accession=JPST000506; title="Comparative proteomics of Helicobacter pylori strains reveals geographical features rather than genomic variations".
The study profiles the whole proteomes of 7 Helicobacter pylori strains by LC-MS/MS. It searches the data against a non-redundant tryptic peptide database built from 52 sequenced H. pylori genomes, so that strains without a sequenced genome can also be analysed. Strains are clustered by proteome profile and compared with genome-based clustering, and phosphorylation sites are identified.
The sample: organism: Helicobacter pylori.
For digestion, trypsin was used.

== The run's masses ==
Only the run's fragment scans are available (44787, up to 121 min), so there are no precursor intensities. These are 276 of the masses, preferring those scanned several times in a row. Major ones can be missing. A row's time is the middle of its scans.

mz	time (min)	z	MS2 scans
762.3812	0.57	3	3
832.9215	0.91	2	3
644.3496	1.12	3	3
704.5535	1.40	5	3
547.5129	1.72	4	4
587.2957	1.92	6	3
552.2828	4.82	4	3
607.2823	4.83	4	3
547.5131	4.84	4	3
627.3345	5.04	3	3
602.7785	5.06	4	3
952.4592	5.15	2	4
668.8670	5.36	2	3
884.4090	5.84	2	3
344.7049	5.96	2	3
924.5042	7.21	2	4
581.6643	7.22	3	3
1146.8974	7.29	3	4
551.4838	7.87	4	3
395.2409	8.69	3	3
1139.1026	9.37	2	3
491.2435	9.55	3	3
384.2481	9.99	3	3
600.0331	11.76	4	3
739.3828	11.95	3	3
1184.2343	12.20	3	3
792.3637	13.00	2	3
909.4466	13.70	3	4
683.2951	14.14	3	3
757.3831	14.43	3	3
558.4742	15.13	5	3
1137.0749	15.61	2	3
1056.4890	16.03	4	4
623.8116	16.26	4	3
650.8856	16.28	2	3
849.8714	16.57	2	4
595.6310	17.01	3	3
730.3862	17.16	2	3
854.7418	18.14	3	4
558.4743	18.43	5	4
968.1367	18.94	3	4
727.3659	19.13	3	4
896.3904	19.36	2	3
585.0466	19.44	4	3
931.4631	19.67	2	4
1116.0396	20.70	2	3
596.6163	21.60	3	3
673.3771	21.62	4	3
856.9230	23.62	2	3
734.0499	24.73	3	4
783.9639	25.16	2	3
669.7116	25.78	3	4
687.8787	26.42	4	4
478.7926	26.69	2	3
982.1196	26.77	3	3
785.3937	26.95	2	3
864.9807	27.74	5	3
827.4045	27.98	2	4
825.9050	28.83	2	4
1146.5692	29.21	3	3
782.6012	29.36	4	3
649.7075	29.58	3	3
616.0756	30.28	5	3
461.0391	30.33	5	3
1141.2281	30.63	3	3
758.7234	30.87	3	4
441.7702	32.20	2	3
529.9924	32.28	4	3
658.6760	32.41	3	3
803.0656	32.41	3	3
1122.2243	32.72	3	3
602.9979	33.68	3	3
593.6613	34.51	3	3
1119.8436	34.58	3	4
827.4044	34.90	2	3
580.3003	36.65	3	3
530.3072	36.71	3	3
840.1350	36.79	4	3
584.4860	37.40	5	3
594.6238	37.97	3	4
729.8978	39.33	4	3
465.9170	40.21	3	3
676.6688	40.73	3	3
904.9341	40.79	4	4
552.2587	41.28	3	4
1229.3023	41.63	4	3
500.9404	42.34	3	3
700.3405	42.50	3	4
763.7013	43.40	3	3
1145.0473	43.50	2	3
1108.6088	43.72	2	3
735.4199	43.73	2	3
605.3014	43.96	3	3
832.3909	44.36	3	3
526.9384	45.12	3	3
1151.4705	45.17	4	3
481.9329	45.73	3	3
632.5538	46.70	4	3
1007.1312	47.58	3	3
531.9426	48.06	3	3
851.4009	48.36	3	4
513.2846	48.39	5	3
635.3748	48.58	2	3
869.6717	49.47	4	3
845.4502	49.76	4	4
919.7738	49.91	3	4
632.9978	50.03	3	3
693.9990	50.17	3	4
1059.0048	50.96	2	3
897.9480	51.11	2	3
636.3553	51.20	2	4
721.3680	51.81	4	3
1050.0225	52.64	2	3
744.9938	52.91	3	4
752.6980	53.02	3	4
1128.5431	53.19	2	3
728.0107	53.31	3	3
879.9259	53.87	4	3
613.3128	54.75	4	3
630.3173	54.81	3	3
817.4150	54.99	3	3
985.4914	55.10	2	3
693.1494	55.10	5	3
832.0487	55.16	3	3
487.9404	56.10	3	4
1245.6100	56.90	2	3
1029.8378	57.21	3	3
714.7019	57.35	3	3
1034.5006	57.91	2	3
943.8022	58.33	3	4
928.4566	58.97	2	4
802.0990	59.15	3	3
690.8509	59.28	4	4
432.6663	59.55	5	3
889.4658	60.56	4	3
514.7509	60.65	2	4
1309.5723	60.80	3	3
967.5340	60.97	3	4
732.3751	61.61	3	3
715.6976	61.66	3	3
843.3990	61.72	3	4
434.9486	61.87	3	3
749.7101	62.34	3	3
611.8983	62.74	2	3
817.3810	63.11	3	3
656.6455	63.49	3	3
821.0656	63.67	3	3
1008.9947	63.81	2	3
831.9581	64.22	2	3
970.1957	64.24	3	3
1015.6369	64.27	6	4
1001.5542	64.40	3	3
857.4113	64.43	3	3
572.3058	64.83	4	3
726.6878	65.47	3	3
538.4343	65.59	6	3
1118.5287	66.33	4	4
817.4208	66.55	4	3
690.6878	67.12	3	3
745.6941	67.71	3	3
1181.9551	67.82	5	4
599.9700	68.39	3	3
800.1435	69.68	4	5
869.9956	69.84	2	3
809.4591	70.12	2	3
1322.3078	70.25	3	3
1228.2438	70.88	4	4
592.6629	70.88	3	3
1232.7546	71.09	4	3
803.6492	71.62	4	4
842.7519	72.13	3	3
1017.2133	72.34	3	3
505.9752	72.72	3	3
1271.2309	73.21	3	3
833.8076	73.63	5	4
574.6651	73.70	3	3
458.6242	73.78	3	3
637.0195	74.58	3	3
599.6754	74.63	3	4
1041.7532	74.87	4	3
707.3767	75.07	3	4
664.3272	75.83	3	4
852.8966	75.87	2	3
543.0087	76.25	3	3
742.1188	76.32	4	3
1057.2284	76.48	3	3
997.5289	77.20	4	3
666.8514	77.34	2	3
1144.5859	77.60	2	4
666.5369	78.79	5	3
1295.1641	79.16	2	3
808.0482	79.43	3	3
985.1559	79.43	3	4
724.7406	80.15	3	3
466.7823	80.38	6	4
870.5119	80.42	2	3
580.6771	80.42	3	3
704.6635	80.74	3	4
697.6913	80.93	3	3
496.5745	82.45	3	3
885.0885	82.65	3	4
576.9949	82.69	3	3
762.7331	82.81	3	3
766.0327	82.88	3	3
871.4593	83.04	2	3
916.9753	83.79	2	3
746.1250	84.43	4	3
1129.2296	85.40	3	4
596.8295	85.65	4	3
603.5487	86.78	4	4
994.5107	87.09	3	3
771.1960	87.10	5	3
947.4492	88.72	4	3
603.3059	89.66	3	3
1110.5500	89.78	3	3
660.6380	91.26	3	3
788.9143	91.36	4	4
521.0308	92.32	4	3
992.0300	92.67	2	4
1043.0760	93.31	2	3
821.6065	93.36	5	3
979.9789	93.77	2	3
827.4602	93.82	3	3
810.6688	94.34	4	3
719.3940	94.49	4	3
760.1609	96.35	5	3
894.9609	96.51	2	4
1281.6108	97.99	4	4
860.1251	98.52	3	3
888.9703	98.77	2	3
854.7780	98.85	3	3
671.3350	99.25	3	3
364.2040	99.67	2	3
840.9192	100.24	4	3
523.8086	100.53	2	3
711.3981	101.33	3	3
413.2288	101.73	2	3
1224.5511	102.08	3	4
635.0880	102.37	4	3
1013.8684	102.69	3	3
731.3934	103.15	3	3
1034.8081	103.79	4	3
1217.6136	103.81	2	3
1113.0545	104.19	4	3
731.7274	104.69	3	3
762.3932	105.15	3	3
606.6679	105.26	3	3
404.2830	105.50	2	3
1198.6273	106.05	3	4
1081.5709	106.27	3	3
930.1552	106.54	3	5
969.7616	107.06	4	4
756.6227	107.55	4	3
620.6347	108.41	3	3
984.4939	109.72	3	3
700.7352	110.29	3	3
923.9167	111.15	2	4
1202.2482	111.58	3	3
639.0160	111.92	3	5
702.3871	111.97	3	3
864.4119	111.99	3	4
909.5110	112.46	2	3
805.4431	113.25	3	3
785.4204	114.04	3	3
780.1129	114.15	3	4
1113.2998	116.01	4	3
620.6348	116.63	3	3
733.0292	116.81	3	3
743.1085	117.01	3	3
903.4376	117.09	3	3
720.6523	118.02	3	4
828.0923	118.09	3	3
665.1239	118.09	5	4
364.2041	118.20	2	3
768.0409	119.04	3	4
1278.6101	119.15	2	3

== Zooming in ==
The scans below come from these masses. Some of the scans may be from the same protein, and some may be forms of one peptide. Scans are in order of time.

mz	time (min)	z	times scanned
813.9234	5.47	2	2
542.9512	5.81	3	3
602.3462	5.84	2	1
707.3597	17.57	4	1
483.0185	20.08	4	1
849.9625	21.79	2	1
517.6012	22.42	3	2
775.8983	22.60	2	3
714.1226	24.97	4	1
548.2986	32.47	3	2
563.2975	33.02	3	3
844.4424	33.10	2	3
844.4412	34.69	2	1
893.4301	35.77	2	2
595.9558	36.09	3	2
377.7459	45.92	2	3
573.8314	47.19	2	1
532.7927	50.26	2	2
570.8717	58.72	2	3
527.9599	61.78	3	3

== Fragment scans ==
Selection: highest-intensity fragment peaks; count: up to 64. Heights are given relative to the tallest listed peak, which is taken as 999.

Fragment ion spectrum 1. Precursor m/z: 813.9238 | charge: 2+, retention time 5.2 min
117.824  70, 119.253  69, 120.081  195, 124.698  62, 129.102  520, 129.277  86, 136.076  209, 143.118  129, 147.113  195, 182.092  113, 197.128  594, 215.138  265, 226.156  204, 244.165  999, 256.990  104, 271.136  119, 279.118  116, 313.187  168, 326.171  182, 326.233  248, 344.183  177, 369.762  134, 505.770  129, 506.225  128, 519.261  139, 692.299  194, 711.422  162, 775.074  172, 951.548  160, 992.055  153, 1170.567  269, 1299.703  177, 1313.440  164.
Proposed peptide: LTEIDGFHIDIEPK (fairly high)
Source protein: D-3-phosphoglycerate dehydrogenase (F7218_05910, A0A1Q9G2Z5)
Labelled peaks:
| m/z | ion |
|---|---|
| 244.165 | y2 |
| 197.128 | b2-H2O |
| 129.102 | y1-H2O |
| 1170.567 | y10 |
| 215.138 | b2 |
| 226.156 | y2-H2O |
| 147.113 | y1 |
| 120.081 | Imm-F |
| 326.171 | b3-H2O |
| 344.183 | b3 |

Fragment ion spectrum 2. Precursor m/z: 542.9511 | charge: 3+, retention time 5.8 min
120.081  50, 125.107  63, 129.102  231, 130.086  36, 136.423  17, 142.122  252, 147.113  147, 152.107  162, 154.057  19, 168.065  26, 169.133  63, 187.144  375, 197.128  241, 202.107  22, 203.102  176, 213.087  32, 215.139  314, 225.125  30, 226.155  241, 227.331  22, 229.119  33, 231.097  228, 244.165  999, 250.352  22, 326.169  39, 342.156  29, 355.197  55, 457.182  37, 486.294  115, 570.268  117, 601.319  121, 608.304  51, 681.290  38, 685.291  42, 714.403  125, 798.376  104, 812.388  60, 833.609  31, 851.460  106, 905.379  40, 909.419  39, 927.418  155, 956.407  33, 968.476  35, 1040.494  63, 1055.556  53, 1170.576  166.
Same neutral mass as scan 1, at another charge. The peaks in common include that scan's b2, y1, y2 and y10.
Proposed peptide: LTEIDGFHIDIEPK (high)
Source protein: D-3-phosphoglycerate dehydrogenase (F7218_05910, A0A1Q9G2Z5)
Labelled peaks:
| m/z | ion |
|---|---|
| 244.165 | y2 |
| 187.144 | a2 |
| 215.139 | b2 |
| 197.128 | b2-H2O |
| 226.155 | y2-H2O |
| 129.102 | y1-H2O |
| 231.097 | internal-TE |
| 203.102 | internal-TE-CO |
| 1170.576 | y10 |
| 147.113 | y1 |
| 714.403 | y6 |
| 601.319 | y5 |
| 486.294 | y4 |
| 851.460 | y7 |
| 355.197 | y3-H2O |
| 1055.556 | y9 |
| 120.081 | Imm-F |
| 326.169 | b3-H2O |
| 457.182 | internal-DGFH |
| 130.086 | y1-NH3 |
| 229.119 | internal-ID |
| 213.087 | internal-TE-H2O |
| 342.156 | internal-GFH |

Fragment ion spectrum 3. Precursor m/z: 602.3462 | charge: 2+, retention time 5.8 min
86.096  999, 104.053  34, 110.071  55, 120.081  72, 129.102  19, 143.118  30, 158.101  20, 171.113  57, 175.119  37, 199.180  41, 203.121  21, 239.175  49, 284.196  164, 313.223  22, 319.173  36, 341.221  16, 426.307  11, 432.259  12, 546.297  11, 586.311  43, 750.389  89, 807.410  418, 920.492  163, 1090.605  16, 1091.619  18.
Proposed peptide: LGIIGFGNIGSR (high)
Source protein: D-3-phosphoglycerate dehydrogenase (F7218_05910, A0A1Q9G2Z5)
Labelled peaks:
| m/z | ion |
|---|---|
| 86.096 | Imm-L/I |
| 807.410 | y8 |
| 284.196 | b3 |
| 920.492 | y9 |
| 750.389 | y7 |
| 120.081 | Imm-F |
| 171.113 | b2 |
| 175.119 | y1 |
| 319.173 | y3 |
| 143.118 | a2 |
| 341.221 | internal-GIIG |
| 1090.605 | y11 |
| 432.259 | y4 |
| 546.297 | y5 |

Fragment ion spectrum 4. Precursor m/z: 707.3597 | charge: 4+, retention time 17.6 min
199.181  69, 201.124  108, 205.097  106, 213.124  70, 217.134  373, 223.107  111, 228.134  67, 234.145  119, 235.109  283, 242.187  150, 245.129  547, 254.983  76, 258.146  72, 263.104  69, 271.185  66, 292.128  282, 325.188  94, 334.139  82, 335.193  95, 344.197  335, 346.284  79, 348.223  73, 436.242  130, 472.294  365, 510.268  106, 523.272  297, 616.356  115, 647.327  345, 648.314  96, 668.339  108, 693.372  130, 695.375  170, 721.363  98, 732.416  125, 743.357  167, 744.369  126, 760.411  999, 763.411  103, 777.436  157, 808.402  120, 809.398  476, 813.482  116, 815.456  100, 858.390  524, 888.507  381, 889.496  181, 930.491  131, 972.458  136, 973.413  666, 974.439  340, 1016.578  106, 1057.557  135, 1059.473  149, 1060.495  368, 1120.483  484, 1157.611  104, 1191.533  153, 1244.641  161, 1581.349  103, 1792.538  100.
Proposed peptide: RQFGSAIKPFVYQIAFDN(deam)GYSTTSK (high)
Source protein: Penicillin-binding protein (C2R72_02685, A0A2T6VQ77)
Labelled peaks:
| m/z | ion |
|---|---|
| 760.411 | b7 |
| 973.413 | y9 |
| 245.129 | b4++ |
| 858.390 | y8 |
| 1120.483 | y10 |
| 888.507 | b8 |
| 472.294 | internal-KPFV |
| 647.327 | b6 |
| 344.197 | internal-PFV |
| 523.272 | y5 |
| 235.109 | internal-FD-CO |
| 292.128 | internal-YQ |
| 743.357 | y7 |
| 1191.533 | y11 |
| 242.187 | internal-IK |
| 436.242 | y4 |
| 732.416 | a7 |
| 234.145 | y2 |
| 616.356 | b11++ |
| 205.097 | internal-FG |
| 335.193 | y3 |
| 334.139 | internal-AFD |
| 263.104 | internal-FD |

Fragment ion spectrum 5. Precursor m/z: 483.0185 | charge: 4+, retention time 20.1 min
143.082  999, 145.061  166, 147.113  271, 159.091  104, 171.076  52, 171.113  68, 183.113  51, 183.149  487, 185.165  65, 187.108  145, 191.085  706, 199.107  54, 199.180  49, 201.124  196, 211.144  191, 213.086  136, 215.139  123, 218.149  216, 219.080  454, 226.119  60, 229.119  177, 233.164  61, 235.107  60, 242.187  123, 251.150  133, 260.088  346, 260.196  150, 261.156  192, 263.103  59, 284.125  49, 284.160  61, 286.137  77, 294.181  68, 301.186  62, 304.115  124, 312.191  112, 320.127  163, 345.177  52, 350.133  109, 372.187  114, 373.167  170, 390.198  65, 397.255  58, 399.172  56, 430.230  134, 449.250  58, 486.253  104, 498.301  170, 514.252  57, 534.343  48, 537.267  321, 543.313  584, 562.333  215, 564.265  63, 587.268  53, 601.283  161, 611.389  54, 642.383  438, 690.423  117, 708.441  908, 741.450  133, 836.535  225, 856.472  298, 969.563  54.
Proposed peptide: SMTPITSDFLKPLTHLK (high)
Source protein: D-3-phosphoglycerate dehydrogenase (F7218_05910, A0A1Q9G2Z5)
Labelled peaks:
| m/z | ion |
|---|---|
| 708.441 | y6 |
| 191.085 | a2 |
| 219.080 | b2 |
| 147.113 | y1 |
| 836.535 | y7 |
| 562.333 | internal-PLTHL |
| 498.301 | y4 |
| 320.127 | b3 |
| 260.196 | y2 |
| 304.115 | internal-TSD |
| 242.187 | y2-H2O |
| 690.423 | y6-H2O |
| 312.191 | internal-TPI |
| 350.133 | internal-SDF |
| 294.181 | internal-TPI-H2O |
| 397.255 | y3 |
| 449.250 | internal-PLTH |
| 514.252 | internal-PITSD |
| 399.172 | b4-H2O |
| 611.389 | y5 |

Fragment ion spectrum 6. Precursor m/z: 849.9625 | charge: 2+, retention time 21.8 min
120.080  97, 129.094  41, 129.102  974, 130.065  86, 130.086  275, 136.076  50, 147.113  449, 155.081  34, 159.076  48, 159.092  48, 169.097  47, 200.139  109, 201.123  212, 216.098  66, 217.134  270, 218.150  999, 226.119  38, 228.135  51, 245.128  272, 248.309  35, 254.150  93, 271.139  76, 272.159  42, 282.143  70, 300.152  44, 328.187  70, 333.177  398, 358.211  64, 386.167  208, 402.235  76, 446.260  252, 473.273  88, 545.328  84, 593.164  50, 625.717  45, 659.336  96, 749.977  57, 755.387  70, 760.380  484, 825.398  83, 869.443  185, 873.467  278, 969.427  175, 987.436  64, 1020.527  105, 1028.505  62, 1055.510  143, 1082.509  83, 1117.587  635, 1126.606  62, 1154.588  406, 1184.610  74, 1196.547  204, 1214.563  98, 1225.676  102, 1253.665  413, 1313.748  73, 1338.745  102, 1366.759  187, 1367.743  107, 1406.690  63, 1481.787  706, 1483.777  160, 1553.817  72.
Proposed peptide: (cam)-VNDIVRDWVVLDAK (medium)
Source protein: Large ribosomal subunit protein uL13 (rplM, P56038), if the peptide is right
Labelled peaks:
| m/z | ion |
|---|---|
| 218.150 | y2 |
| 129.102 | a1 |
| 1481.787 | b12 |
| 147.113 | y1 |
| 1253.665 | b10 |
| 1154.588 | b9 |
| 333.177 | y3 |
| 130.086 | y1-NH3 |
| 446.260 | y4 |
| 201.123 | y2-NH3 |
| 386.167 | b3 |
| 1366.759 | b11 |
| 869.443 | b7 |
| 1055.510 | b8 |
| 200.139 | y2-H2O |
| 1338.745 | a11 |
| 545.328 | y5 |
| 271.139 | b2 |
| 1313.748 | y11 |
| 328.187 | internal-DIV |
| 1126.606 | a9 |
| 159.092 | Imm-W |
| 300.152 | internal-LDA |

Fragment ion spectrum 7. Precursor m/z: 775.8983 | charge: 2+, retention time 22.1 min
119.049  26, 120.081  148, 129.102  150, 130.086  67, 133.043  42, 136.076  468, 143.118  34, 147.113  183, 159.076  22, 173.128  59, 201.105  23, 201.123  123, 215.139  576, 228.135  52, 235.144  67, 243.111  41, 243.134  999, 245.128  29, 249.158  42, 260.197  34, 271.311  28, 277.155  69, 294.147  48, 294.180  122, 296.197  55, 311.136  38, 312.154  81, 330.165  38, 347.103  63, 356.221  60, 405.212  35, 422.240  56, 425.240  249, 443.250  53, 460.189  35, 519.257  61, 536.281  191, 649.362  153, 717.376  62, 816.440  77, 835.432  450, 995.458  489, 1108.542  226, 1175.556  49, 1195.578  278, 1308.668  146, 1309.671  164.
Proposed peptide: IELSLC(cam)GEINQFK (low) or IEISLC(cam)GEINQFK (very low)
Source protein: D-3-phosphoglycerate dehydrogenase (F7218_05910, A0A1Q9G2Z5)
Labelled peaks, assuming the first:
| m/z | ion |
|---|---|
| 243.134 | b2 |
| 215.139 | a2 |
| 995.458 | y8 |
| 835.432 | y7 |
| 1195.578 | y10 |
| 425.240 | b4-H2O |
| 1108.542 | y9 |
| 536.281 | y4 |
| 147.113 | y1 |
| 1309.671 | y11 isotope |
| 649.362 | y5 |
| 129.102 | y1-H2O |
| 120.081 | Imm-F |
| 1308.668 | y11 |
| 201.123 | internal-LS |
| 294.180 | y2 |
| 312.154 | internal-ELS-H2O |
| 277.155 | y2-NH3 |
| 130.086 | y1-NH3 |
| 347.103 | internal-C(cam)GE |
| 519.257 | y4-NH3 |
| 356.221 | b3 |
| 173.128 | internal-LS-CO |
| 422.240 | y3 |
| 443.250 | b4 |
| 228.135 | internal-IN |
| 133.043 | Imm-C(cam) |
| 243.111 | internal-NQ |
| 330.165 | internal-ELS |
| 405.212 | y3-NH3 |
| 460.189 | internal-LC(cam)GE |

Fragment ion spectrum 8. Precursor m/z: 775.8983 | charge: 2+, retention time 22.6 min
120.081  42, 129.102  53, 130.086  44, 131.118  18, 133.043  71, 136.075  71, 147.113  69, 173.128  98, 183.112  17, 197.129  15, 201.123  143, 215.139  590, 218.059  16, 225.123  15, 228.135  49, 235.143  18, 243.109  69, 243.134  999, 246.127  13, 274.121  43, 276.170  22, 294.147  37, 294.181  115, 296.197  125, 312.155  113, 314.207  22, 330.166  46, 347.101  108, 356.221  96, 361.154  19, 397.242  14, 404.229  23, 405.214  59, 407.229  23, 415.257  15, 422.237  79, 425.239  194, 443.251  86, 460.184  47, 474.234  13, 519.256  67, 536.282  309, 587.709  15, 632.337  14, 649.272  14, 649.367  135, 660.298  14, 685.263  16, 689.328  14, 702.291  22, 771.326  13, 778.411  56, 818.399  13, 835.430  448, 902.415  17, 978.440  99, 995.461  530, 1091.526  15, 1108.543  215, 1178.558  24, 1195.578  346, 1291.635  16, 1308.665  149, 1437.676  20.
Proposed peptide: IELSLC(cam)GEINQFK (low) or IEISLC(cam)GEINQFK (very low)
Source protein: D-3-phosphoglycerate dehydrogenase (F7218_05910, A0A1Q9G2Z5)
Labelled peaks, assuming the first:
| m/z | ion |
|---|---|
| 243.134 | b2 |
| 215.139 | a2 |
| 995.461 | y8 |
| 835.430 | y7 |
| 1195.578 | y10 |
| 536.282 | y4 |
| 1108.543 | y9 |
| 425.239 | b4-H2O |
| 1308.665 | y11 |
| 201.123 | internal-LS |
| 649.367 | y5 |
| 296.197 | internal-LSL-H2O |
| 294.181 | y2 |
| 312.155 | internal-ELS-H2O |
| 347.101 | internal-C(cam)GE |
| 978.440 | y8-NH3 |
| 173.128 | internal-LS-CO |
| 356.221 | b3 |
| 443.251 | b4 |
| 422.237 | y3 |
| 133.043 | Imm-C(cam) |
| 243.109 | internal-NQ |
| 147.113 | y1 |
| 519.256 | y4-NH3 |
| 405.214 | y3-NH3 |
| 778.411 | y6 |
| 129.102 | y1-H2O |
| 228.135 | internal-IN |
| 460.184 | internal-LC(cam)GE |
| 330.166 | internal-ELS |
| 130.086 | y1-NH3 |
| 274.121 | internal-LC(cam) |
| 120.081 | Imm-F |
| 1178.558 | y10-NH3 |
| 404.229 | y3-H2O |
| 276.170 | y2-H2O |
| 314.207 | internal-LSL |
| 361.154 | internal-SLC(cam) |
| 183.112 | internal-LS-H2O |
| 1291.635 | y11-NH3 |
| 218.059 | internal-C(cam)G |
| 1091.526 | y9-NH3 |
| 415.257 | a4 |
| 225.123 | b2-H2O |
| 632.337 | y5-NH3 |
| 818.399 | y7-NH3 |
| 246.127 | internal-LC(cam)-CO |

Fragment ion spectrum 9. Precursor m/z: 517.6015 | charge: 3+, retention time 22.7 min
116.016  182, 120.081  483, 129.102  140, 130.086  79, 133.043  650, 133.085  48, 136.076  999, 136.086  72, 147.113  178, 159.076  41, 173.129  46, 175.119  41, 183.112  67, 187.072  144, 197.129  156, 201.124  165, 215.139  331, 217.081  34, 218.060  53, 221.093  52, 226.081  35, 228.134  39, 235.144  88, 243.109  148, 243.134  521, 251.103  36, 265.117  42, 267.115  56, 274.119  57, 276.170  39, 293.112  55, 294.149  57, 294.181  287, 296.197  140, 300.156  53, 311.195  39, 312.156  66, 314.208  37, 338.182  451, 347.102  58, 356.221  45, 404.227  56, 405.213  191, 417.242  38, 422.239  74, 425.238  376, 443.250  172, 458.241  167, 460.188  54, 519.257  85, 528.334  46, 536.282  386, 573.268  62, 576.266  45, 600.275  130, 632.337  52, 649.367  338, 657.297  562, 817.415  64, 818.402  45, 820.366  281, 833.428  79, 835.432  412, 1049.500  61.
Proposed peptide: IELSLC(cam)GEINQFK (low) or IEISLC(cam)GEINQFK (very low)
Source protein: D-3-phosphoglycerate dehydrogenase (F7218_05910, A0A1Q9G2Z5)
Labelled peaks, assuming the first:
| m/z | ion |
|---|---|
| 133.043 | Imm-C(cam) |
| 243.134 | b2 |
| 120.081 | Imm-F |
| 835.432 | y7 |
| 536.282 | y4 |
| 425.238 | b4-H2O |
| 649.367 | y5 |
| 215.139 | a2 |
| 294.181 | y2 |
| 405.213 | y3-NH3 |
| 147.113 | y1 |
| 443.250 | b4 |
| 201.124 | internal-LS |
| 243.109 | internal-NQ |
| 187.072 | internal-GE |
| 129.102 | y1-H2O |
| 296.197 | internal-LSL-H2O |
| 519.257 | y4-NH3 |
| 130.086 | y1-NH3 |
| 422.239 | y3 |
| 183.112 | internal-LS-H2O |
| 817.415 | y7-H2O |
| 347.102 | internal-C(cam)GE |
| 404.227 | y3-H2O |
| 460.188 | internal-LC(cam)GE |
| 300.156 | internal-GEI |
| 218.060 | internal-C(cam)G |
| 632.337 | y5-NH3 |
| 173.129 | internal-LS-CO |
| 356.221 | b3 |
| 818.402 | y7-NH3 |
| 159.076 | internal-GE-CO |
| 276.170 | y2-H2O |
| 228.134 | internal-IN |
| 314.208 | internal-LSL |

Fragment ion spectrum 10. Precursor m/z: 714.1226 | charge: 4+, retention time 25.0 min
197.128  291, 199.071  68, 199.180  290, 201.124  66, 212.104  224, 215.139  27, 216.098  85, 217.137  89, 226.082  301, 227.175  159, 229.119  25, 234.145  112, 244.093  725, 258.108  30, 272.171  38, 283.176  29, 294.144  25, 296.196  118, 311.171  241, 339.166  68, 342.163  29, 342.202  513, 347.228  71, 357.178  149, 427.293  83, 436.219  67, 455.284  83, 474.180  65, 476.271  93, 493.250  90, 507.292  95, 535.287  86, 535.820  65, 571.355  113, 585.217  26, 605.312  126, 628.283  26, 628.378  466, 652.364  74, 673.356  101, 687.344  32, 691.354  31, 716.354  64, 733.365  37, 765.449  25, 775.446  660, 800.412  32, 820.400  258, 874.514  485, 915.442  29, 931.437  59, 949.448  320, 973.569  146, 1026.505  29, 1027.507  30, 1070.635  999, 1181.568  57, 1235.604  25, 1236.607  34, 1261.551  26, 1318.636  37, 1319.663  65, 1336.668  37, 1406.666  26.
Proposed peptide: LLDLPNVYATPHIGANTLESQEEISK as its M+1 isotope (medium) or LLDLPNVYATPHIGAN(deam)TLESQEEISK (very low)
Source protein: D-3-phosphoglycerate dehydrogenase (F7218_05910, A0A1Q9G2Z5)
Labelled peaks, assuming the first:
| m/z | ion |
|---|---|
| 342.202 | b3 |
| 949.448 | y8 |
| 199.180 | a2 |
| 820.400 | y7 |
| 311.171 | internal-PNV |
| 227.175 | b2 |
| 605.312 | y5 |
| 234.145 | y2 |
| 476.271 | y4 |
| 455.284 | b4 |
| 427.293 | a4 |
| 347.228 | y3 |
| 474.180 | internal-ESQE |
| 716.354 | y6-NH3 |
| 931.437 | y8-H2O |
| 733.365 | y6 |
| 765.449 | b7 |

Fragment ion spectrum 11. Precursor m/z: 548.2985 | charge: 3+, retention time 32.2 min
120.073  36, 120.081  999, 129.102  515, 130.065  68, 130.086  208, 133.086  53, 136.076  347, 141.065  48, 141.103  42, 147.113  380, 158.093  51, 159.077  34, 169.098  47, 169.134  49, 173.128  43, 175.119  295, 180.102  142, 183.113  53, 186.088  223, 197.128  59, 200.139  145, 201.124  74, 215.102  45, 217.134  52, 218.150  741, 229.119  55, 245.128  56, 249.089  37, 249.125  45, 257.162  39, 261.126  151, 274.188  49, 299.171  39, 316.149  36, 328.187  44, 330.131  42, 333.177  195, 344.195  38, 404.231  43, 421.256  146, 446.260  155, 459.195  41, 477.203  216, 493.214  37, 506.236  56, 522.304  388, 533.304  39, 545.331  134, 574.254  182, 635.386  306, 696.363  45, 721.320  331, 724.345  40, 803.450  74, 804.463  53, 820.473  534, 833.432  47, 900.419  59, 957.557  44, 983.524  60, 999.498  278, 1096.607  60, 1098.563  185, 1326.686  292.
Proposed peptide: VN(deam)DIVRDWVVLDAK (high)
Source protein: Large ribosomal subunit protein uL13 (rplM, P56038)
Labelled peaks:
| m/z | ion |
|---|---|
| 218.150 | y2 |
| 129.102 | y1-H2O |
| 147.113 | y1 |
| 999.498 | b8 |
| 130.086 | y1-NH3 |
| 333.177 | y3 |
| 1098.563 | b9 |
| 446.260 | y4 |
| 200.139 | y2-H2O |
| 545.331 | y5 |
| 201.124 | y2-NH3 |
| 215.102 | b2 |
| 328.187 | internal-DIV |
| 330.131 | b3 |
| 316.149 | y3-NH3 |

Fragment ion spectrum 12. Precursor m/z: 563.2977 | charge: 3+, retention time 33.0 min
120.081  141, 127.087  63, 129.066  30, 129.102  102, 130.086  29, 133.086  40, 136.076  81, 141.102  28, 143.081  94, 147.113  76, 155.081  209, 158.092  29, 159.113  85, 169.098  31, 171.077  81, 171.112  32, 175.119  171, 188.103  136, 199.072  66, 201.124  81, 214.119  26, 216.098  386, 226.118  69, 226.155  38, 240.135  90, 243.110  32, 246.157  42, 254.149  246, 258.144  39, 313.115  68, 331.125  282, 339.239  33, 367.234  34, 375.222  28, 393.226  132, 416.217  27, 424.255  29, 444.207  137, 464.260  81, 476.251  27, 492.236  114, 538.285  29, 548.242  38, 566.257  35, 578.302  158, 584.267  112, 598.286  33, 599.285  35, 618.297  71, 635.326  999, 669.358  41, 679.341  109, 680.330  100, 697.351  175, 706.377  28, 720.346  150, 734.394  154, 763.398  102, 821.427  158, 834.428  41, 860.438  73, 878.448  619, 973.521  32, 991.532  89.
Proposed peptide: NTDIPGVIGSVGNAFAR (high)
Source protein: D-3-phosphoglycerate dehydrogenase (F7218_05910, A0A1Q9G2Z5)
Labelled peaks:
| m/z | ion |
|---|---|
| 635.326 | y6 |
| 878.448 | y9 |
| 216.098 | b2 |
| 331.125 | b3 |
| 254.149 | internal-PGV |
| 155.081 | internal-PG |
| 697.351 | b7 |
| 175.119 | y1 |
| 578.302 | y5 |
| 821.427 | y8 |
| 734.394 | y7 |
| 120.081 | Imm-F |
| 444.207 | b4 |
| 188.103 | a2 |
| 393.226 | y3 |
| 679.341 | b7-H2O |
| 680.330 | b7-NH3 |
| 240.135 | internal-IGS-H2O |
| 991.532 | y10 |
| 464.260 | y4 |
| 860.438 | y9-H2O |
| 618.297 | y6-NH3 |
| 313.115 | b3-H2O |
| 199.072 | b2-NH3 |
| 127.087 | internal-PG-CO |
| 246.157 | y2 |
| 669.358 | a7 |
| 258.144 | internal-IGS |
| 367.234 | internal-IPGV |
| 598.286 | b6 |
| 243.110 | internal-GNA |
| 171.112 | internal-IG |
| 973.521 | y10-H2O |
| 424.255 | internal-PGVIG |
| 158.092 | y1-NH3 |
| 416.217 | a4 |

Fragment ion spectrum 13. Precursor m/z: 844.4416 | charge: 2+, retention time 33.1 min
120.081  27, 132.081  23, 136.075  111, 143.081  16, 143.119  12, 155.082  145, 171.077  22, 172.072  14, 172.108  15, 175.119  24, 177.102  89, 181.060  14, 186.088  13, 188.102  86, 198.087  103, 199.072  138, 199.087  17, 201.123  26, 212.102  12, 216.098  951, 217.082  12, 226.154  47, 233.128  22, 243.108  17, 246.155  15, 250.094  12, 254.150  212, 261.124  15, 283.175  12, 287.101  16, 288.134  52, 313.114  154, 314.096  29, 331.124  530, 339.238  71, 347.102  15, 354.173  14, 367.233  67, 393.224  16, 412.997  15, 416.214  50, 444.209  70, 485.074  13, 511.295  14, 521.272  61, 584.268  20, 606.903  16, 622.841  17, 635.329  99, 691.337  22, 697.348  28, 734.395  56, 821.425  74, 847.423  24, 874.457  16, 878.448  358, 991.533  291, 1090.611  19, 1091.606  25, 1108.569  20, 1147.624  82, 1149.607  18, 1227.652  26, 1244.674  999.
Same neutral mass as scan 12, in a different charge state and at about the same time. Shared peaks include that scan's y1, y2, y3, y6, y7, y8, y9 and y10.
Proposed peptide: NTDIPGVIGSVGNAFAR (high)
Source protein: D-3-phosphoglycerate dehydrogenase (F7218_05910, A0A1Q9G2Z5)
Labelled peaks:
| m/z | ion |
|---|---|
| 1244.674 | y13 |
| 216.098 | b2 |
| 331.124 | b3 |
| 878.448 | y9 |
| 991.533 | y10 |
| 254.150 | internal-PGV |
| 313.114 | b3-H2O |
| 155.082 | internal-PG |
| 199.072 | b2-NH3 |
| 198.087 | b2-H2O |
| 635.329 | y6 |
| 188.102 | a2 |
| 1147.624 | y12 |
| 821.425 | y8 |
| 444.209 | b4 |
| 367.233 | internal-IPGV |
| 734.395 | y7 |
| 416.214 | a4 |
| 314.096 | b3-NH3 |
| 697.348 | b7 |
| 120.081 | Imm-F |
| 1227.652 | y13-NH3 |
| 175.119 | y1 |
| 622.841 | y13++ |
| 243.108 | internal-GNA |
| 393.224 | y3 |
| 246.155 | y2 |
| 172.072 | internal-GN |
| 186.088 | internal-NA |
| 217.082 | internal-TD |

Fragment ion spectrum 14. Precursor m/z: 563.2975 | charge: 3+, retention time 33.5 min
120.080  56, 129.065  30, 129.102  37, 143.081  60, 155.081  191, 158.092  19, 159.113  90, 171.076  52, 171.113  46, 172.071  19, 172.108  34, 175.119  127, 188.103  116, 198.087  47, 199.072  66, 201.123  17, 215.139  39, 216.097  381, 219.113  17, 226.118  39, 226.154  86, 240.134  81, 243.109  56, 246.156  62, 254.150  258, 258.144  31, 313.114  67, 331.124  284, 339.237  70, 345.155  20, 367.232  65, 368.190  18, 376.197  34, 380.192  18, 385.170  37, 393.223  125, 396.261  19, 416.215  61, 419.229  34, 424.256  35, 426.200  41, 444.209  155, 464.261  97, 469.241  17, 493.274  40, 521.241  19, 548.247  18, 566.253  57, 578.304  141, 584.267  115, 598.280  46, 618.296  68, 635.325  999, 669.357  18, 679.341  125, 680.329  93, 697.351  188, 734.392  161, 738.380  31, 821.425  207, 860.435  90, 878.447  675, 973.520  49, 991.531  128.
The same precursor as scan 12. Shared peaks include that scan's y3, y4, y5, y6, y7, y8, y9 and y10.
Proposed peptide: NTDIPGVIGSVGNAFAR (high)
Source protein: D-3-phosphoglycerate dehydrogenase (F7218_05910, A0A1Q9G2Z5)
Labelled peaks:
| m/z | ion |
|---|---|
| 635.325 | y6 |
| 878.447 | y9 |
| 216.097 | b2 |
| 331.124 | b3 |
| 254.150 | internal-PGV |
| 821.425 | y8 |
| 155.081 | internal-PG |
| 697.351 | b7 |
| 734.392 | y7 |
| 444.209 | b4 |
| 578.304 | y5 |
| 991.531 | y10 |
| 175.119 | y1 |
| 679.341 | b7-H2O |
| 393.223 | y3 |
| 188.103 | a2 |
| 464.261 | y4 |
| 680.329 | b7-NH3 |
| 860.435 | y9-H2O |
| 240.134 | internal-IGS-H2O |
| 618.296 | y6-NH3 |
| 313.114 | b3-H2O |
| 199.072 | b2-NH3 |
| 367.232 | internal-IPGV |
| 246.156 | y2 |
| 416.215 | a4 |
| 243.109 | internal-GNA |
| 120.080 | Imm-F |
| 973.520 | y10-H2O |
| 198.087 | b2-H2O |
| 598.280 | b6 |
| 171.113 | internal-IG |
| 426.200 | b4-H2O |
| 424.256 | internal-PGVIG |
| 376.197 | y3-NH3 |
| 258.144 | internal-IGS |
| 158.092 | y1-NH3 |
| 172.071 | internal-GN |
| 669.357 | a7 |
| 219.113 | internal-AF |

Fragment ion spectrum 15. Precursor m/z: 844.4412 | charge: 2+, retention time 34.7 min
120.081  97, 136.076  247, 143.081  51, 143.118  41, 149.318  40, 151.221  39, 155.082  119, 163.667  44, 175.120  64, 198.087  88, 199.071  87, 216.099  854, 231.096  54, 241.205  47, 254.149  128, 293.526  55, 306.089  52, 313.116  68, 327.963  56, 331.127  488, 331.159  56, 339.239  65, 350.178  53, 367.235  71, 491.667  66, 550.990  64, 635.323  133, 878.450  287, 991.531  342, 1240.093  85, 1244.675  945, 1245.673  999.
The same precursor as scan 13, but 2 min later. Shared peaks include scan 13's b2, b3, y1, y6, y9, y10 and y13.
Proposed peptide: NTDIPGVIGSVGNAFAR (fairly high)
Source protein: D-3-phosphoglycerate dehydrogenase (F7218_05910, A0A1Q9G2Z5)
Labelled peaks:
| m/z | ion |
|---|---|
| 1245.673 | y13 isotope |
| 1244.675 | y13 |
| 216.099 | b2 |
| 331.127 | b3 |
| 991.531 | y10 |
| 878.450 | y9 |
| 635.323 | y6 |
| 254.149 | internal-PGV |
| 155.082 | internal-PG |
| 120.081 | Imm-F |
| 198.087 | b2-H2O |
| 199.071 | b2-NH3 |
| 367.235 | internal-IPGV |
| 313.116 | b3-H2O |
| 175.120 | y1 |

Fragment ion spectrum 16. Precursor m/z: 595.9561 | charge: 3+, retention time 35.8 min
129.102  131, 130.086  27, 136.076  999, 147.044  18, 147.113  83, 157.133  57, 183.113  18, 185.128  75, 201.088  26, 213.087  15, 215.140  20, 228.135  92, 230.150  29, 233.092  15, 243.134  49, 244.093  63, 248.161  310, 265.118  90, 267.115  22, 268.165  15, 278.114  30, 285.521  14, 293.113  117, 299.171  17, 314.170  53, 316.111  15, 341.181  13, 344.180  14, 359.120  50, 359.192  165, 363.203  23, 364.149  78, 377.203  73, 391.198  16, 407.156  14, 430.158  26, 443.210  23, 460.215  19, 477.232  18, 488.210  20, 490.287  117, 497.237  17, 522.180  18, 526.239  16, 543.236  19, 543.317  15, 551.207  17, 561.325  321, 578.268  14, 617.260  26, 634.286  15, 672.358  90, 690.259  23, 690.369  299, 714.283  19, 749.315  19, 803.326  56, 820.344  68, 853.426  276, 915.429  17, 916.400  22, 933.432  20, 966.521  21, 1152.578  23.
Proposed peptide: GGLYNEDALYEALETK (high)
Source protein: D-3-phosphoglycerate dehydrogenase (F7218_05910, A0A1Q9G2Z5)
Labelled peaks:
| m/z | ion |
|---|---|
| 136.076 | Imm-Y |
| 561.325 | y5 |
| 248.161 | y2 |
| 690.369 | y6 |
| 853.426 | y7 |
| 359.192 | y3-H2O |
| 129.102 | y1-H2O |
| 490.287 | y4 |
| 293.113 | internal-YE |
| 228.135 | b3 |
| 672.358 | y6-H2O |
| 265.118 | internal-YE-CO |
| 147.113 | y1 |
| 364.149 | internal-YEA |
| 185.128 | internal-AL |
| 377.203 | y3 |
| 820.344 | b8 |
| 244.093 | internal-NE |
| 157.133 | internal-AL-CO |
| 803.326 | b8-NH3 |
| 314.170 | internal-EAL |
| 359.120 | internal-NED |
| 243.134 | internal-LE |
| 278.114 | internal-YN |
| 230.150 | y2-H2O |
| 130.086 | y1-NH3 |
| 617.260 | b6-NH3 |
| 430.158 | internal-NEDA |
| 201.088 | internal-EA |
| 1152.578 | y10 |
| 363.203 | a4 |
| 916.400 | b9-NH3 |
| 966.521 | y8 |
| 933.432 | b9 |
| 488.210 | b5-NH3 |
| 215.140 | internal-LE-CO |
| 749.315 | b7 |
| 522.180 | internal-YNED |
| 477.232 | internal-ALYE |
| 915.429 | b9-H2O |
| 391.198 | b4 |
| 634.286 | b6 |
| 543.317 | y5-H2O |
| 344.180 | internal-LET |
| 407.156 | internal-YNE |

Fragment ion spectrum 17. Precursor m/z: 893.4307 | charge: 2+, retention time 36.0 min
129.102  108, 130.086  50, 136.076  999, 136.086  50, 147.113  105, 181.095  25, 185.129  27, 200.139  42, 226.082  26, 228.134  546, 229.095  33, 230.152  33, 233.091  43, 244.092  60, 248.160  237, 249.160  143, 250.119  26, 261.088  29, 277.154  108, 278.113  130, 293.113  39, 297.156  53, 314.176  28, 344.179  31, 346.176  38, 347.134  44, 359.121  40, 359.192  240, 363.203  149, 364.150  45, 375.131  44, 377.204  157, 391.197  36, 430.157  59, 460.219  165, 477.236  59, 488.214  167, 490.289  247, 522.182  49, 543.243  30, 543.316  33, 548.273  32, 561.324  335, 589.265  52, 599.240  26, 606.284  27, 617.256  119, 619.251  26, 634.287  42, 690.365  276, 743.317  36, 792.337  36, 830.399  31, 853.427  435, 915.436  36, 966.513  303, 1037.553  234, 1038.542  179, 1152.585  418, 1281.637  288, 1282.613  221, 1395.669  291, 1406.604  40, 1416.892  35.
Same neutral mass as scan 16, at another charge and at about the same time. The peaks in common include scan 16's y2, y3, y4, y5, y6, y7, y8 and y10.
Proposed peptide: GGLYNEDALYEALETK (high)
Source protein: D-3-phosphoglycerate dehydrogenase (F7218_05910, A0A1Q9G2Z5)
Labelled peaks:
| m/z | ion |
|---|---|
| 136.076 | Imm-Y |
| 228.134 | b3 |
| 853.427 | y7 |
| 1152.585 | y10 |
| 561.324 | y5 |
| 966.513 | y8 |
| 1395.669 | y12 |
| 1281.637 | y11 |
| 690.365 | y6 |
| 490.289 | y4 |
| 359.192 | y3-H2O |
| 248.160 | y2 |
| 1037.553 | y9 |
| 488.214 | b5-NH3 |
| 377.204 | y3 |
| 363.203 | a4 |
| 249.160 | internal-LY-CO |
| 278.113 | internal-YN |
| 617.256 | b6-NH3 |
| 129.102 | y1-H2O |
| 277.154 | internal-LY |
| 147.113 | y1 |
| 244.092 | internal-NE |
| 477.236 | internal-ALYE |
| 430.157 | internal-NEDA |
| 130.086 | y1-NH3 |
| 522.182 | internal-YNED |
| 364.150 | internal-YEA |
| 200.139 | a3 |
| 634.287 | b6 |
| 359.121 | internal-NED |
| 293.113 | internal-YE |
| 391.197 | b4 |
| 230.152 | y2-H2O |
| 543.316 | y5-H2O |
| 344.179 | internal-LET |
| 606.284 | a6 |
| 185.129 | internal-AL |
| 226.082 | internal-NE-H2O |
| 250.119 | internal-YN-CO |

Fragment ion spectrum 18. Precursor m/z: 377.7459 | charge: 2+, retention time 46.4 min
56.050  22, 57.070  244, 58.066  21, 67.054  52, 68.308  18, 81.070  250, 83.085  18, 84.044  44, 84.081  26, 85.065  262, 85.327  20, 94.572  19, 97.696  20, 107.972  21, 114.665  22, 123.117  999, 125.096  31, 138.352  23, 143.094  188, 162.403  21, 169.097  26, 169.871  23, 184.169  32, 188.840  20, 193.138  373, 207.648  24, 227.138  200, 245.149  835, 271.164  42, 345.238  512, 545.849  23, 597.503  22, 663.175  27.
Proposed peptide: none found

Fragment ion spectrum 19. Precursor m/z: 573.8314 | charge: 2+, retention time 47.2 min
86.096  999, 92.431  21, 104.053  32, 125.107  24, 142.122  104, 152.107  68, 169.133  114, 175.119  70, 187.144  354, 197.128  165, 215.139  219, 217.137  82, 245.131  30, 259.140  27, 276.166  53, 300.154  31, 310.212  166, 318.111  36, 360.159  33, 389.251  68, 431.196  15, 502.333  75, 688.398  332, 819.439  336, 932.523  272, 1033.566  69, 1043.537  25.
Proposed peptide: LTLMDALITR (high)
Source protein: D-3-phosphoglycerate dehydrogenase (F7218_05910, A0A1Q9G2Z5)
Labelled peaks:
| m/z | ion |
|---|---|
| 86.096 | Imm-L/I |
| 187.144 | a2 |
| 819.439 | y7 |
| 688.398 | y6 |
| 932.523 | y8 |
| 215.139 | b2 |
| 310.212 | b3-H2O |
| 197.128 | b2-H2O |
| 217.137 | internal-LM-CO |
| 502.333 | y4 |
| 175.119 | y1 |
| 1033.566 | y9 |
| 389.251 | y3 |
| 276.166 | y2 |
| 318.111 | internal-MDA |
| 360.159 | internal-LMD |
| 104.053 | Imm-M |
| 300.154 | internal-DAL |
| 245.131 | internal-LM |
| 259.140 | y2-NH3 |
| 431.196 | internal-LMDA |

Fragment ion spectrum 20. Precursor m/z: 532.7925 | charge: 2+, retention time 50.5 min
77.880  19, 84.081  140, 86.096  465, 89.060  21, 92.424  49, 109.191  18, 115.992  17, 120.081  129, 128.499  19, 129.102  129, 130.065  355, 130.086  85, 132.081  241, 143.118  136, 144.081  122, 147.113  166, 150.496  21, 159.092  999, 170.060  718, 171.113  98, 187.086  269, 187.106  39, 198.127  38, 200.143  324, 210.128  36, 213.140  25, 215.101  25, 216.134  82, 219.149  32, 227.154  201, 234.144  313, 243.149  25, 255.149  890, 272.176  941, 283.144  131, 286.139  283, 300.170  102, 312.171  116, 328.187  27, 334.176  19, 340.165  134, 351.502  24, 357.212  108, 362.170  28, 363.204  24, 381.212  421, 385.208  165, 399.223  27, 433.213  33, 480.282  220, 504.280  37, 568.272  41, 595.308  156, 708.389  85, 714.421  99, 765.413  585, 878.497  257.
Proposed peptide: WLGIDVFSK (high)
Source protein: D-3-phosphoglycerate dehydrogenase (F7218_05910, A0A1Q9G2Z5)
Labelled peaks:
| m/z | ion |
|---|---|
| 159.092 | Imm-W |
| 272.176 | a2 |
| 765.413 | y7 |
| 86.096 | Imm-L/I |
| 381.212 | y3 |
| 234.144 | y2 |
| 286.139 | internal-GID |
| 878.497 | y8 |
| 480.282 | y4 |
| 147.113 | y1 |
| 385.208 | internal-GIDV |
| 595.308 | y5 |
| 84.081 | Imm-K-NH3 |
| 143.118 | internal-LG-CO |
| 129.102 | y1-H2O |
| 120.081 | Imm-F |
| 300.170 | b2 |
| 171.113 | internal-LG |
| 708.389 | y6 |
| 130.086 | y1-NH3 |
| 216.134 | y2-H2O |
| 187.106 | internal-DV-CO |
| 362.170 | internal-DVF |
| 328.187 | internal-IDV |
| 399.223 | internal-LGID |
| 215.101 | internal-DV |
| 363.204 | y3-H2O |
| 334.176 | internal-VFS |

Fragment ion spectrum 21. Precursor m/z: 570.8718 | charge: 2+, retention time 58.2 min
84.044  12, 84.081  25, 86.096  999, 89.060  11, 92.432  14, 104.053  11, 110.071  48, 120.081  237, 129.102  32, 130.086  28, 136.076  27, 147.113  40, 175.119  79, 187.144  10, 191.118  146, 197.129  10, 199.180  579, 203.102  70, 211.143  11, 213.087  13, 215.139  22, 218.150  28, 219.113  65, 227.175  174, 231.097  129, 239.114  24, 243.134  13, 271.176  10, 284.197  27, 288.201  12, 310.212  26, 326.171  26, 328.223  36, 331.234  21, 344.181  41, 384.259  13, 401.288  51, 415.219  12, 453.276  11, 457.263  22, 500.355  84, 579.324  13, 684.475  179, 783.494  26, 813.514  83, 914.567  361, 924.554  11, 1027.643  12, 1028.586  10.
Proposed peptide: LITEIAVLLR (high)
Source protein: Large ribosomal subunit protein uL13 (rplM, P56038)
Labelled peaks:
| m/z | ion |
|---|---|
| 86.096 | Imm-L/I |
| 199.180 | a2 |
| 914.567 | y8 |
| 684.475 | y6 |
| 227.175 | b2 |
| 231.097 | internal-TE |
| 500.355 | y4 |
| 813.514 | y7 |
| 175.119 | y1 |
| 203.102 | internal-TE-CO |
| 401.288 | y3 |
| 344.181 | internal-ITE |
| 328.223 | b3 |
| 284.197 | internal-IAV |
| 310.212 | b3-H2O |
| 326.171 | internal-ITE-H2O |
| 215.139 | internal-IT |
| 457.263 | b4 |
| 243.134 | internal-EI |
| 213.087 | internal-TE-H2O |
| 384.259 | y3-NH3 |
| 84.044 | Imm-E-H2O |
| 288.201 | y2 |
| 1027.643 | y9 |
| 415.219 | internal-TEIA |
| 197.129 | internal-IT-H2O |
| 271.176 | y2-NH3 |
| 187.144 | internal-IT-CO |

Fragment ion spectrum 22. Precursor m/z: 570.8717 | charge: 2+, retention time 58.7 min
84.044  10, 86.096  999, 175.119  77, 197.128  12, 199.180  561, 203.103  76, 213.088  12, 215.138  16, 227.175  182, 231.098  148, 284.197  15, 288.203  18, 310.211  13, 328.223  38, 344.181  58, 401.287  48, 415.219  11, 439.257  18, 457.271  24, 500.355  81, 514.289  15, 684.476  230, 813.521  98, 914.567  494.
The same precursor as scan 21. Shared peaks include scan 21's b3, y1, y2, y3, y4, y6, y7 and y8.
Proposed peptide: LITEIAVLLR (high)
Source protein: Large ribosomal subunit protein uL13 (rplM, P56038)
Labelled peaks:
| m/z | ion |
|---|---|
| 86.096 | Imm-L/I |
| 199.180 | a2 |
| 914.567 | y8 |
| 684.476 | y6 |
| 227.175 | b2 |
| 231.098 | internal-TE |
| 813.521 | y7 |
| 500.355 | y4 |
| 175.119 | y1 |
| 203.103 | internal-TE-CO |
| 344.181 | internal-ITE |
| 401.287 | y3 |
| 328.223 | b3 |
| 288.203 | y2 |
| 439.257 | b4-H2O |
| 215.138 | internal-IT |
| 284.197 | internal-IAV |
| 310.211 | b3-H2O |
| 213.088 | internal-TE-H2O |
| 197.128 | internal-IT-H2O |
| 415.219 | internal-TEIA |
| 84.044 | Imm-E-H2O |

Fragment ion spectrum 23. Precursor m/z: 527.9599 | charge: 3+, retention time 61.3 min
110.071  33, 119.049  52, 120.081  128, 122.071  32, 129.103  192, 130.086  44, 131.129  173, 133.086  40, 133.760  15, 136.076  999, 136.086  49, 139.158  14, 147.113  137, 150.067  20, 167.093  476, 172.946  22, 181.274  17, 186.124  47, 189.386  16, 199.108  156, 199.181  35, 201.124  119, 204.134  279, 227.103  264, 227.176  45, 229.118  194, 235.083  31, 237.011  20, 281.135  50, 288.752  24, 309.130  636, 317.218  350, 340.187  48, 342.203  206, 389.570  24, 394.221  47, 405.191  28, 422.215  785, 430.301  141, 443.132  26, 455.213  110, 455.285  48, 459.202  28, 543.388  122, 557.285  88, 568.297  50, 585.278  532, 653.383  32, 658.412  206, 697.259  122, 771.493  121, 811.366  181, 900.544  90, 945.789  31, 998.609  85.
Proposed peptide: no confident match

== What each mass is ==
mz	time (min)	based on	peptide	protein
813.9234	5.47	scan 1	LTEIDGFHIDIEPK	D-3-phosphoglycerate dehydrogenase (A0A1Q9G2Z5)
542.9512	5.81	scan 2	LTEIDGFHIDIEPK	D-3-phosphoglycerate dehydrogenase (A0A1Q9G2Z5)
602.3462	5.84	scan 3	LGIIGFGNIGSR	D-3-phosphoglycerate dehydrogenase (A0A1Q9G2Z5)
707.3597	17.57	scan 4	RQFGSAIKPFVYQIAFDN(deam)GYSTTSK	Penicillin-binding protein (A0A2T6VQ77)
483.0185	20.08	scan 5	SMTPITSDFLKPLTHLK	D-3-phosphoglycerate dehydrogenase (A0A1Q9G2Z5)
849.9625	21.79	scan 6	(cam)-VNDIVRDWVVLDAK (uncertain)	rplM, if the peptide is right
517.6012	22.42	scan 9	IELSLC(cam)GEINQFK (I or L uncertain)	D-3-phosphoglycerate dehydrogenase (A0A1Q9G2Z5)
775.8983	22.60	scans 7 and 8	IELSLC(cam)GEINQFK (I or L uncertain)	D-3-phosphoglycerate dehydrogenase (A0A1Q9G2Z5)
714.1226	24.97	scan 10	LLDLPNVYATPHIGANTLESQEEISK as its M+1 isotope (uncertain)	D-3-phosphoglycerate dehydrogenase (A0A1Q9G2Z5)
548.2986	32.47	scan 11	VN(deam)DIVRDWVVLDAK	rplM
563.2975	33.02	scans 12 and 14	NTDIPGVIGSVGNAFAR	D-3-phosphoglycerate dehydrogenase (A0A1Q9G2Z5)
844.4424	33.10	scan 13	NTDIPGVIGSVGNAFAR	D-3-phosphoglycerate dehydrogenase (A0A1Q9G2Z5)
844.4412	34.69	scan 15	NTDIPGVIGSVGNAFAR	D-3-phosphoglycerate dehydrogenase (A0A1Q9G2Z5)
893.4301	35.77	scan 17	GGLYNEDALYEALETK	D-3-phosphoglycerate dehydrogenase (A0A1Q9G2Z5)
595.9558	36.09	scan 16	GGLYNEDALYEALETK	D-3-phosphoglycerate dehydrogenase (A0A1Q9G2Z5)
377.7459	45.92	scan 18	unknown	-
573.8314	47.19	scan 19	LTLMDALITR	D-3-phosphoglycerate dehydrogenase (A0A1Q9G2Z5)
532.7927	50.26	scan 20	WLGIDVFSK	D-3-phosphoglycerate dehydrogenase (A0A1Q9G2Z5)
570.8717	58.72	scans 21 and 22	LITEIAVLLR	rplM
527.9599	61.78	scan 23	unknown	-

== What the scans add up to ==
- Scans 1, 2, 3, 5, 7, 8, 9, 10, 12, 13, 14, 15, 16, 17, 19 and 20: 9 peptides of D-3-phosphoglycerate dehydrogenase (F7218_05910, A0A1Q9G2Z5). These scans cover residues 41-67, 145-156, 234-249, 253-261, 269-294, 349-361, 437-450 and 458-474 of its 524 residues.
- Scans 11, 21 and 22: 2 peptides of Large ribosomal subunit protein uL13 (rplM, P56038). These scans cover residues 7-20 and 27-36 of its 141 residues. Scan 6 may belong here too.